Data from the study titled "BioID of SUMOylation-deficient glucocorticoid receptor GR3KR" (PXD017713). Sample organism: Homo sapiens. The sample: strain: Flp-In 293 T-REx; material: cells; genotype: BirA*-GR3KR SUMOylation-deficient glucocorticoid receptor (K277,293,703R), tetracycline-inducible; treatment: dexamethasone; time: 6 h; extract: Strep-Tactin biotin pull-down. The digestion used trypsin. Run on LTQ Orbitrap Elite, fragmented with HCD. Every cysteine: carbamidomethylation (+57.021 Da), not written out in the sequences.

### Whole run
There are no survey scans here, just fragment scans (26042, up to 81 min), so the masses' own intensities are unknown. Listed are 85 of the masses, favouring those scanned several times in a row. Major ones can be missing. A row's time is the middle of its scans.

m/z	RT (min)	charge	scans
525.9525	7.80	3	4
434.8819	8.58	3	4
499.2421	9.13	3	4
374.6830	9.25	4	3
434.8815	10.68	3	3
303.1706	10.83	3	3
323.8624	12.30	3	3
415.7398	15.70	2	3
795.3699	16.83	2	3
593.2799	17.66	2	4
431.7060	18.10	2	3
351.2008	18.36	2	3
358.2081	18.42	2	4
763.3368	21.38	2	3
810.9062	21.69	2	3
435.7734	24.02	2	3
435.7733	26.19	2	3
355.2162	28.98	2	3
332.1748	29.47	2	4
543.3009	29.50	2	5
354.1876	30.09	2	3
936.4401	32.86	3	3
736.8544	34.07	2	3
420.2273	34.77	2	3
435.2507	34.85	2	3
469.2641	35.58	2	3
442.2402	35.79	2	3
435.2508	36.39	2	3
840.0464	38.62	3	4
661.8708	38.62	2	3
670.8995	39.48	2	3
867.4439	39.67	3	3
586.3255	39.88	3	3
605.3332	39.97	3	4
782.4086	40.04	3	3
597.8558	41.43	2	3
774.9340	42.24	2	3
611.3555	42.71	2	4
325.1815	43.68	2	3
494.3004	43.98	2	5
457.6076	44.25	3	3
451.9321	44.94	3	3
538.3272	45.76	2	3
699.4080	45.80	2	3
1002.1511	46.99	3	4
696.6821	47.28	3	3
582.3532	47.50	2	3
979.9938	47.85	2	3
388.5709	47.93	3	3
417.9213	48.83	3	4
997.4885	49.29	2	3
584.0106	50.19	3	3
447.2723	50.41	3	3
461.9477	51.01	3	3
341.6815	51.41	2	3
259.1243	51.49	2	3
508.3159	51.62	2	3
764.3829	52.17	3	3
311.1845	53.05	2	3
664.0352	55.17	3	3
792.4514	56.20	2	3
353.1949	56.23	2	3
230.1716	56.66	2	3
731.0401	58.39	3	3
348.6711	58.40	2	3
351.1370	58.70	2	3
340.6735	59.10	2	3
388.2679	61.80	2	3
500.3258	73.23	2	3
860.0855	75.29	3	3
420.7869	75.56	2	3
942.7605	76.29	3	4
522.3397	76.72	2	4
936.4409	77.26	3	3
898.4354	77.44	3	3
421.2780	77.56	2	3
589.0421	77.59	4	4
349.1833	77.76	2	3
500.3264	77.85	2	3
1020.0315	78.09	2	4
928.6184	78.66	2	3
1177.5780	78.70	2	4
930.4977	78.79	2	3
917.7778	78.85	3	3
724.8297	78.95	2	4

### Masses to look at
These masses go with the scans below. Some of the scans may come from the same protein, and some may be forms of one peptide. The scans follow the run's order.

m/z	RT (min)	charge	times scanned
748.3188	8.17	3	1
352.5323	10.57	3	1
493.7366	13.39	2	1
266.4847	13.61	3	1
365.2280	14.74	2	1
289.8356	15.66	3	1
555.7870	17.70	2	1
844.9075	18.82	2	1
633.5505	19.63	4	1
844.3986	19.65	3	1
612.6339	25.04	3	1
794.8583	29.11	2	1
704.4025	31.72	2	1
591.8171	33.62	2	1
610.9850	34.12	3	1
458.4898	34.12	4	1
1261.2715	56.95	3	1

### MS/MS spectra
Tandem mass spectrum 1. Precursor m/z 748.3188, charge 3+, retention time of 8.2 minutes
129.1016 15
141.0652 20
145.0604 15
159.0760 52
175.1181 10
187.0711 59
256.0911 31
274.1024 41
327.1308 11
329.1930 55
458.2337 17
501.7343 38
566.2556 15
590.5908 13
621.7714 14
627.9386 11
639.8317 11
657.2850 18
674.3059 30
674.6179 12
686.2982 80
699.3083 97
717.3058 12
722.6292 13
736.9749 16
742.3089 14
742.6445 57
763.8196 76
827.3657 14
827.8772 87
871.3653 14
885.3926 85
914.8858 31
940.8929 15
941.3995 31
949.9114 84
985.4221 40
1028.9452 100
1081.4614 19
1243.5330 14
Ion assignments:
a2 159.0760
y1 175.1181
b2 187.0711
b3-H2O 256.0911
b3 274.1024
b4-H2O 327.1308
y3 329.1930
y4 458.2337
y9 2+ 501.7343
y10 2+ 566.2556
y11-H2O 2+ 621.7714
y6-NH3 657.2850
y6 674.3059
y18 3+ 686.2982
y12 2+ 699.3083
b7 717.3058
prec-H2O 3+ 742.3089
prec-NH3 3+ 742.6445
y13 2+ 763.8196
y14 2+ 827.8772
y15 2+ 885.3926
y16-H2O 2+ 940.8929
y16-NH3 2+ 941.3995
y16 2+ 949.9114
y17 2+ 985.4221
y18 2+ 1028.9452
y11-NH3 1243.5330
Shortlist:
* GESAEDKEHEEGRDSEEGPR (very strong, 99%)

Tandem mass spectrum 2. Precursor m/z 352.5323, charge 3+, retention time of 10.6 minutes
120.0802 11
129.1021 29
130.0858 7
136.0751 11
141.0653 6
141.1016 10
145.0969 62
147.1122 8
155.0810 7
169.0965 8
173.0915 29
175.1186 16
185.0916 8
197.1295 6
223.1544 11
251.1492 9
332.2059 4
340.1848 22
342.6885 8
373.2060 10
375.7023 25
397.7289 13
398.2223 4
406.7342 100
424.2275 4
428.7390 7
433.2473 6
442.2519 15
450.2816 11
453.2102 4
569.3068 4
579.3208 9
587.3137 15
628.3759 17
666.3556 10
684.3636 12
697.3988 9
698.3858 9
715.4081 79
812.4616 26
Ion assignments:
y1-H2O 129.1021
y1-NH3 130.0858
int AP-CO 141.1016
a2 145.0969
y1 147.1122
b2-H2O 155.0810
int AP 169.0965
b2 173.0915
int PS 185.0916
y3 373.2060
y7-H2O 2+ 397.7289
y7-NH3 2+ 398.2223
y7 2+ 406.7342
y8-H2O 2+ 433.2473
y8 2+ 442.2519
y5 628.3759
b7-NH3 666.3556
y6-H2O 697.3988
y6-NH3 698.3858
y6 715.4081
y7 812.4616
Shortlist:
* TAAPSVRPEK (very strong, 99%)

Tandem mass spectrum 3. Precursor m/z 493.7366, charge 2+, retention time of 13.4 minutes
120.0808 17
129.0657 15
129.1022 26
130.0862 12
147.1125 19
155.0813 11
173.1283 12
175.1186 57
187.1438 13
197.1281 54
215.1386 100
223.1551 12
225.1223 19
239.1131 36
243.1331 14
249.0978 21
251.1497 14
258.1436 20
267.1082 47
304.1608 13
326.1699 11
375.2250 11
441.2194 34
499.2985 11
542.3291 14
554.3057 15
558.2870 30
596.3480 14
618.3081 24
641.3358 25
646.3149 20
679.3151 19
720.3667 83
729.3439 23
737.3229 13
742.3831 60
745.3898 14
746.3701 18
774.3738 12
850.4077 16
Ion assignments:
y1 175.1186
a2 239.1131
b2-H2O 249.0978
b2 267.1082
b6-H2O 679.3151
y6 720.3667
Shortlist:
* HEPIGYDR (strong, 90%)

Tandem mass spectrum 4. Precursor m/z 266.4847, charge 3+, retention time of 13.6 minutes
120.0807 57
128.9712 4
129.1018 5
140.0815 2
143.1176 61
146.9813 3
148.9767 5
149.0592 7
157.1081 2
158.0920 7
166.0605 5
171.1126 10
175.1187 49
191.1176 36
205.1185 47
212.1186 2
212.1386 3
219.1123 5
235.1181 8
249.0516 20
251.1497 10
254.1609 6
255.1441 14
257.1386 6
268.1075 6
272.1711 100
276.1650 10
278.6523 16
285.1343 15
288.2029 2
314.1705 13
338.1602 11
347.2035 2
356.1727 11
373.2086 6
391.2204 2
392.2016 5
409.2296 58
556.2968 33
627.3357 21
Ion assignments:
imm(F) 120.0807
a2 143.1176
y1-H2O 157.1081
y1-NH3 158.0920
b2 171.1126
y1 175.1187
int AF-CO 191.1176
y3 2+ 205.1185
int AF 219.1123
int HP 235.1181
y2-H2O 254.1609
y2-NH3 255.1441
int FH-CO 257.1386
y2 272.1711
y4 2+ 278.6523
int FH 285.1343
y5 2+ 314.1705
int AFH 356.1727
y3-H2O 391.2204
y3-NH3 392.2016
y3 409.2296
y4 556.2968
y5 627.3357
Shortlist:
* AVAFHPR (very strong, 99%)

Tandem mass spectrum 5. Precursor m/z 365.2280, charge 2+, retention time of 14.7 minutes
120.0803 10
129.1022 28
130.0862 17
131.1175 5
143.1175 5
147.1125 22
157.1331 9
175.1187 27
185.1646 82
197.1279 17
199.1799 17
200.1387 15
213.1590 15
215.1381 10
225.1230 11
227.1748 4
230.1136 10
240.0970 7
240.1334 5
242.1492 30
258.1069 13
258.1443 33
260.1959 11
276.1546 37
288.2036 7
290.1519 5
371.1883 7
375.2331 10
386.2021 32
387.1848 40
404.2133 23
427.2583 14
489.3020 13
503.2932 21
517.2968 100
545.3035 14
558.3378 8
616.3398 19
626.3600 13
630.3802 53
Ion assignments:
y1-H2O 129.1022
y1-NH3 130.0862
y1 147.1125
a2 185.1646
b2 213.1590
int ADA 258.1069
y2 260.1959
int LADA 371.1883
y5 517.2968
y6 630.3802
Shortlist:
* VLADALK (moderate, 70%)

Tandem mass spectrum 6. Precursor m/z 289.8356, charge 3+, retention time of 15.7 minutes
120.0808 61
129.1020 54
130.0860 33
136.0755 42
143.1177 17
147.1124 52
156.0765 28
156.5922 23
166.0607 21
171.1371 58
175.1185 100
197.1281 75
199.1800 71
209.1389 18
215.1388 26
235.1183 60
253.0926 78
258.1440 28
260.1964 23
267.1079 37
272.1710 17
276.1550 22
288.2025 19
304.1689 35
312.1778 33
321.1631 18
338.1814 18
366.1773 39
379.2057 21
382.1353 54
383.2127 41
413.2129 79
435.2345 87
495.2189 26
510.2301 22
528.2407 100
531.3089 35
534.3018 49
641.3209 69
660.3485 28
Ion assignments:
y1-H2O 129.1020
y1-NH3 130.0860
y1 147.1124
a2 199.1800
y2-H2O 258.1440
y2 276.1550
y5 2+ 321.1631
int LDH 366.1773
int DHE 382.1353
y3 413.2129
int LDHE 495.2189
y4-H2O 510.2301
y4 528.2407
y5 641.3209
Shortlist:
* ILLDHEK (very strong, 99%)

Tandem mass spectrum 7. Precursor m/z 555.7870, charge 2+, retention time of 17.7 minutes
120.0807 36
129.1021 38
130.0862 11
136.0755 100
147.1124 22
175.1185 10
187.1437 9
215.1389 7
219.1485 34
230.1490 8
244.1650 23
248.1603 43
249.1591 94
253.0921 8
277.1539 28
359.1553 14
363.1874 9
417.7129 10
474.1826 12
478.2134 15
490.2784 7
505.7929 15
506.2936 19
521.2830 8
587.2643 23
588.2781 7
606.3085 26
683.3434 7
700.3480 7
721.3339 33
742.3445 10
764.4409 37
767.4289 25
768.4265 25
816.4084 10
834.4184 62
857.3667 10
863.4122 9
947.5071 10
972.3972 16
Ion assignments:
y1-H2O 129.1021
y1-NH3 130.0862
imm(Y) 136.0755
y1 147.1124
y2-H2O 230.1490
y2 248.1603
a2 249.1591
b2 277.1539
int DKD 359.1553
y3 363.1874
y7 2+ 417.7129
int DKDD 474.1826
y4 478.2134
y5 606.3085
y6 721.3339
y7-H2O 816.4084
y7 834.4184
b7 863.4122
y8 947.5071
Shortlist:
* YLLDKDDTK (very strong, 99%)

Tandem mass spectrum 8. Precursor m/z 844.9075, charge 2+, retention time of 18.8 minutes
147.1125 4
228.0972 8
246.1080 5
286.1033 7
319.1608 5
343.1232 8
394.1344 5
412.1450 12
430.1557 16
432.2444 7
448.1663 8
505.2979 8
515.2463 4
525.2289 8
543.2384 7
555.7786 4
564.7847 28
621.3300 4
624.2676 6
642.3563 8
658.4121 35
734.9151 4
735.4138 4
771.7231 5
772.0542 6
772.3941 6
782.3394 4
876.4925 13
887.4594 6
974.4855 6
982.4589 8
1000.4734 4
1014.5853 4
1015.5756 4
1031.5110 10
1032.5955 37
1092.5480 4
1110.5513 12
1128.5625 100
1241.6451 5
Ion assignments:
y1 147.1125
int STG-H2O 228.0972
int STG 246.1080
b3-H2O 286.1033
b4-H2O 343.1232
b5-H2O 430.1557
b5 448.1663
y5 505.2979
b6-H2O 543.2384
y12-H2O 2+ 555.7786
y12 2+ 564.7847
y13 2+ 621.3300
y6 642.3563
y9 887.4594
y10 974.4855
y11 1031.5110
y12-H2O 1110.5513
y12 1128.5625
y13 1241.6451
Shortlist:
* DSTGSLPGSGSTHGTSLK (strong, 90%)

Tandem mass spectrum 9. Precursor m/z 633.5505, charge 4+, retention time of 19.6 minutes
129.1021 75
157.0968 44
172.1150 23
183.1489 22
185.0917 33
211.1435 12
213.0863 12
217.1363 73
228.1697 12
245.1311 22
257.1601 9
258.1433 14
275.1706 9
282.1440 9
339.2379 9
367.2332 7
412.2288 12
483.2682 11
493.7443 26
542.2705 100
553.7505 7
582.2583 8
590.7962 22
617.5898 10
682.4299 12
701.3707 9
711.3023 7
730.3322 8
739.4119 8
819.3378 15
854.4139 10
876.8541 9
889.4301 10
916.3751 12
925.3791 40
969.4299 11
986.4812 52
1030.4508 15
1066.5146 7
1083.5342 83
Ion assignments:
y1-H2O 129.1021
a2 217.1363
b2 245.1311
y2-H2O 257.1601
y2-NH3 258.1433
y2 275.1706
int KPL 339.2379
y3 412.2288
y4 483.2682
y9 2+ 553.7505
y10 2+ 582.2583
b6 682.4299
y12 2+ 711.3023
y14 2+ 819.3378
y7 854.4139
y15 2+ 876.8541
y16-H2O 2+ 916.3751
y16 2+ 925.3791
y8 969.4299
y18 2+ 1030.4508
Shortlist:
* MLVKPLPDSEEEGHDNQEAHQK (very strong, 99%)

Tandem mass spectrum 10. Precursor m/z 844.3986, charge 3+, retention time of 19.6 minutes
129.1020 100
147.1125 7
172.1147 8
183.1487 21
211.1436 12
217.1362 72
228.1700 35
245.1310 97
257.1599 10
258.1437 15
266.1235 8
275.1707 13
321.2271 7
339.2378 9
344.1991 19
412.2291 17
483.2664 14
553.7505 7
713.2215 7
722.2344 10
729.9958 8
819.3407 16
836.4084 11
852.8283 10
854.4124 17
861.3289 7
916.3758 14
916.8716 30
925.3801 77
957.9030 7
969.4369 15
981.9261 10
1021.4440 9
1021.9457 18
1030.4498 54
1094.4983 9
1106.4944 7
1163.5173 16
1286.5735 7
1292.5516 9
The same neutral mass as scan 9, at another charge and at about the same time. Recurring here: that scan's y3, y4, y7, y8, y9 2+, y14 2+, y16 2+ and y18 2+.
Ion assignments:
y1-H2O 129.1020
y1 147.1125
int PL-CO 183.1487
int PL 211.1436
a2 217.1362
int VK 228.1700
b2 245.1310
y2-H2O 257.1599
y2-NH3 258.1437
int HQ 266.1235
y2 275.1707
int KPL 339.2378
b3 344.1991
y3 412.2291
y4 483.2664
y9 2+ 553.7505
y19 3+ 729.9958
y14 2+ 819.3407
y7 854.4124
y16-H2O 2+ 916.3758
y16-NH3 2+ 916.8716
y16 2+ 925.3801
y8 969.4369
y17 2+ 981.9261
y18-H2O 2+ 1021.4440
y18-H2O 2+ isotope 1021.9457
y18 2+ 1030.4498
y19 2+ 1094.4983
y9 1106.4944
y10 1163.5173
y11 1292.5516
Shortlist:
* MLVKPLPDSEEEGHDNQEAHQK (very strong, 99%)

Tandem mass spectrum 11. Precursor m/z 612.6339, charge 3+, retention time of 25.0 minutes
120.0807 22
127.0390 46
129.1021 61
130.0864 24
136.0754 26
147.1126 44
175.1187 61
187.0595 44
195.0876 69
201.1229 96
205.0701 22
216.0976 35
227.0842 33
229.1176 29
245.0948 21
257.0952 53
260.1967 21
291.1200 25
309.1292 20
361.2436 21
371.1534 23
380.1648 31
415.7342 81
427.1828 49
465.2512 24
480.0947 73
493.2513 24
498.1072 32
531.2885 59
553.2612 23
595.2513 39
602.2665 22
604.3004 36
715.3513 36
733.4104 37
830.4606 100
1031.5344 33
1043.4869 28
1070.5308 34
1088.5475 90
Ion assignments:
y1-H2O 129.1021
y1-NH3 130.0864
y1 147.1126
a2 201.1229
b2 229.1176
y2 260.1967
y3 361.2436
int PGSE 371.1534
y8 2+ 415.7342
b4-NH3 427.1828
y7 733.4104
y8 830.4606
Shortlist:
* DLSQESSSTAPGSEVTIK (strong, 90%)

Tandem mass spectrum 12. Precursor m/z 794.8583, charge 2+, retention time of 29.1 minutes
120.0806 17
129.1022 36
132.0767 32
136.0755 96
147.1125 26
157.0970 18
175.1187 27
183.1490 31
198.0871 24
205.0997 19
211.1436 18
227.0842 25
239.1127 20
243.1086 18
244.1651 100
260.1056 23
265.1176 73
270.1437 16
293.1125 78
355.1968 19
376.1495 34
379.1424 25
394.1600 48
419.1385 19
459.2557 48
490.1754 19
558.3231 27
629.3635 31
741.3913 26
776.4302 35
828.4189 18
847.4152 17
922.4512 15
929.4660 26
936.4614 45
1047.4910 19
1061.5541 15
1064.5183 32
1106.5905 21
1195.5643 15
Ion assignments:
imm(F) 120.0806
y1-H2O 129.1022
imm(Y) 136.0755
y1 147.1125
y2 244.1651
int MQ 260.1056
a2 265.1176
b2 293.1125
y3-NH3 355.1968
b3-H2O 376.1495
int CFA 379.1424
b3 394.1600
y4 459.2557
y5 558.3231
y6 629.3635
y7 776.4302
y8 936.4614
y9-NH3 1047.4910
y9 1064.5183
y10 1195.5643
Shortlist:
* YETMQCFAVSQPK (very strong, 99%)

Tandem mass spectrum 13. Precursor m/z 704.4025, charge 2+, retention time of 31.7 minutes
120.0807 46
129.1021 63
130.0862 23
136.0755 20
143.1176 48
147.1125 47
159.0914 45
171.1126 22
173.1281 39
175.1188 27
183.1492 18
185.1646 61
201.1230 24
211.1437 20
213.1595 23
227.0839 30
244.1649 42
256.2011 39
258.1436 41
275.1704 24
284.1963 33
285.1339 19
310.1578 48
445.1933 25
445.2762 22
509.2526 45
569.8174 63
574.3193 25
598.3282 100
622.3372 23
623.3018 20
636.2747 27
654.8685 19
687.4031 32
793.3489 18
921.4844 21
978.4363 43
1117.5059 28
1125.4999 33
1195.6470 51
Ion assignments:
y1-H2O 129.1021
y1-NH3 130.0862
y1 147.1125
a2 185.1646
b2 213.1595
y2-NH3 258.1436
y2 275.1704
y4 445.2762
int GPK[Biotin] 509.2526
y8 2+ 569.8174
y5 574.3193
y9 2+ 598.3282
int LGPK[Biotin] 622.3372
y10 2+ 654.8685
y6 687.4031
y9 1195.6470
Shortlist:
* VLGPK[Biotin]IEAVQK (strong, 90%)

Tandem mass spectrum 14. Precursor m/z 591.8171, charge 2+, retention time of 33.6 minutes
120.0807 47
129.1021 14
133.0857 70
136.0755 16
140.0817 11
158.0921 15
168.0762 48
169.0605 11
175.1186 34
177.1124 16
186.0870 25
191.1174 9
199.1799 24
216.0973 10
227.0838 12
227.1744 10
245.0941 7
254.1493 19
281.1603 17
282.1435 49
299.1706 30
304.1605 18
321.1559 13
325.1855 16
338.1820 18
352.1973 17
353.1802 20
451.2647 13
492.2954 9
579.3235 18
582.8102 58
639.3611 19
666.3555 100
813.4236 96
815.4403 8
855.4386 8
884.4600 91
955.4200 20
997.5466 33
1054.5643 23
Ion assignments:
imm(F) 120.0807
imm(Y) 136.0755
a2 158.0921
b2-H2O 168.0762
b2-NH3 169.0605
y1 175.1186
b2 186.0870
int SQ 216.0973
b3-H2O 281.1603
b3-NH3 282.1435
b3 299.1706
y2-NH3 321.1559
y2 338.1820
b4-H2O 352.1973
b4-NH3 353.1802
y3 451.2647
y4 579.3235
prec-H2O 2+ 582.8102
y5 666.3555
y6 813.4236
y7 884.4600
y8 997.5466
y9 1054.5643
Shortlist:
* QGLAFSQIYR (very strong, 99%)

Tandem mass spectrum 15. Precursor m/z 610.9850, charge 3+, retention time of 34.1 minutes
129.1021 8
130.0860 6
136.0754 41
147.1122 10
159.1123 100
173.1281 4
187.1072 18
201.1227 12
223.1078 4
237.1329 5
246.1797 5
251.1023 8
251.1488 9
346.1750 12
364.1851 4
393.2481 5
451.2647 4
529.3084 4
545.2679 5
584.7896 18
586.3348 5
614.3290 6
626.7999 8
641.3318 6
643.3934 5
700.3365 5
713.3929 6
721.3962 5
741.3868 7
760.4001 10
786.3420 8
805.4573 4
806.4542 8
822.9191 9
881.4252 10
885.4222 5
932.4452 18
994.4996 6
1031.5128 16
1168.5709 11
Ion assignments:
y1-H2O 129.1021
y1-NH3 130.0860
imm(Y) 136.0754
y1 147.1122
a2 159.1123
int SI-CO 173.1281
b2 187.1072
int SI 201.1227
int YS-CO 223.1078
int HV 237.1329
y2 246.1797
int YS 251.1023
int LH 251.1488
int YSI-H2O 346.1750
int YSI 364.1851
y3 393.2481
int SILH 451.2647
y10 2+ 584.7896
y11 2+ 641.3318
y13 2+ 741.3868
y6 760.4001
y14 2+ 822.9191
y8 932.4452
y9 1031.5128
y10 1168.5709
Shortlist:
* SVYSILHVGDHTEFVK (very strong, 99%)

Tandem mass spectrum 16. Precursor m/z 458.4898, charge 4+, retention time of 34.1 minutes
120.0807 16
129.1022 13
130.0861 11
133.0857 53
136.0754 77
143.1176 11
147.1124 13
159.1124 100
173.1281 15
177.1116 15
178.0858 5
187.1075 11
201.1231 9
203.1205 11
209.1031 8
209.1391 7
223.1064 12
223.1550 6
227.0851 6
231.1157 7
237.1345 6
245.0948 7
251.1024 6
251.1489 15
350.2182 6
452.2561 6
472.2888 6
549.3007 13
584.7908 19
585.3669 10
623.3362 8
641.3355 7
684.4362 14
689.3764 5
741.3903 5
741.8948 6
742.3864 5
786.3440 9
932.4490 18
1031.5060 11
Same neutral mass as scan 15, in a different charge state and at about the same time. Recurring here: that scan's b2, y1, y8, y9, y10 2+, y11 2+ and y13 2+.
Ion assignments:
imm(F) 120.0807
y1-H2O 129.1022
y1-NH3 130.0861
imm(Y) 136.0754
y1 147.1124
a2 159.1124
int SI-CO 173.1281
b2 187.1075
int SI 201.1231
int HV-CO 209.1391
int YS-CO 223.1064
int LH-CO 223.1550
int HV 237.1345
int YS 251.1024
int LH 251.1489
int LHV 350.2182
y10 2+ 584.7908
y5 623.3362
y11 2+ 641.3355
y13 2+ 741.3903
y13 2+ isotope 741.8948
y6-H2O 742.3864
y8 932.4490
y9 1031.5060
Shortlist:
* SVYSILHVGDHTEFVK (very strong, 99%)

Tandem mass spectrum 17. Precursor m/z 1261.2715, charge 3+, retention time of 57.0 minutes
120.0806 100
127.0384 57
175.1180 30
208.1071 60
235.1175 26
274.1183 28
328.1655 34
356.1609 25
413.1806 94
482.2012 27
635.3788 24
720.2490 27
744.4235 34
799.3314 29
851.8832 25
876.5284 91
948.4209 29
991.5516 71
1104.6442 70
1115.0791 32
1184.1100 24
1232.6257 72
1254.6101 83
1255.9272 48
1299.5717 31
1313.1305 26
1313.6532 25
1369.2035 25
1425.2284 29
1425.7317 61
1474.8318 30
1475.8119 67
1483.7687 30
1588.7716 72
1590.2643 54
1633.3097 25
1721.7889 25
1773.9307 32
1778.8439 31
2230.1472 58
Ion assignments:
imm(F) 120.0806
y1 175.1180
b2-H2O 208.1071
int PH 235.1175
b3-NH3 356.1609
b4-NH3 413.1806
y5 635.3788
b8-NH3 799.3314
b16-NH3 2+ 851.8832
y7 876.5284
y8 991.5516
y9 1104.6442
y21 2+ 1115.0791
prec-H2O 3+ 1254.6101
b12-H2O 1299.5717
y26 2+ 1425.2284
y26 2+ isotope 1425.7317
y13 1474.8318
y29 2+ 1588.7716
y16 1773.9307
Shortlist:
* QPFGSSPDDLLCPHPAAESPSDEGALLDQLYLALR isolated at M+2 (weak, 45%)
* Q[Deamidated]PFGSSPDDLLCPHPAAESPSDEGALLDQLYLALR isolated at M+1 (weak, 45%)
Deamidation and a 13C precursor both add about 1 Da.

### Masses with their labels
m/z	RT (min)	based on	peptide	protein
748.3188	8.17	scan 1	GESAEDKEHEEGRDSEEGPR	HDGFL2
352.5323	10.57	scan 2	TAAPSVRPEK	BOP1
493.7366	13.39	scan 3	HEPIGYDR	BPTF
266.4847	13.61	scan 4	AVAFHPR	BOP1
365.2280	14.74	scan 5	VLADALK (uncertain)	RPS15A (or a close relative), if the peptide is right
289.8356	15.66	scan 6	ILLDHEK	RARS1
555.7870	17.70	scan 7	YLLDKDDTK	NCOA2
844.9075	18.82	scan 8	DSTGSLPGSGSTHGTSLK	NCOA2
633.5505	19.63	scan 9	MLVKPLPDSEEEGHDNQEAHQK	NCOA2
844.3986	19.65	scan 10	MLVKPLPDSEEEGHDNQEAHQK	NCOA2
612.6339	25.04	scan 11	DLSQESSSTAPGSEVTIK	NCOA2
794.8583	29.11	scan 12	YETMQCFAVSQPK	NCOA2
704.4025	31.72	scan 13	VLGPK[Biotin]IEAVQK	HDGFL2
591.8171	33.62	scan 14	QGLAFSQIYR	NCOA2
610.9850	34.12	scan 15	SVYSILHVGDHTEFVK	NCOA2
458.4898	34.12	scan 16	SVYSILHVGDHTEFVK	NCOA2
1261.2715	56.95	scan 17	QPFGSSPDDLLCPHPAAESPSDEGALLDQLYLALR isolated at M+2 (uncertain)	NCOA2

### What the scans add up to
- Scans 1 and 13: 2 peptides of Hepatoma-derived growth factor-related protein 2 (HDGFL2, Q7Z4V5). These scans cover residues 550-560 and 611-630 of its 671 residues.
- Scans 2 and 4: 2 peptides of Ribosome biogenesis protein BOP1 (BOP1, Q14137). These scans cover residues 10-19 and 668-674 of its 746 residues.
- Scans 7, 8, 9, 10, 11, 12, 14, 15, 16 and 17: 8 peptides of Nuclear receptor coactivator 2 (NCOA2, Q15596). These scans cover residues 158-173, 202-236, 329-338, 667-684, 714-731, 747-755 and 1054-1088 of its 1464 residues.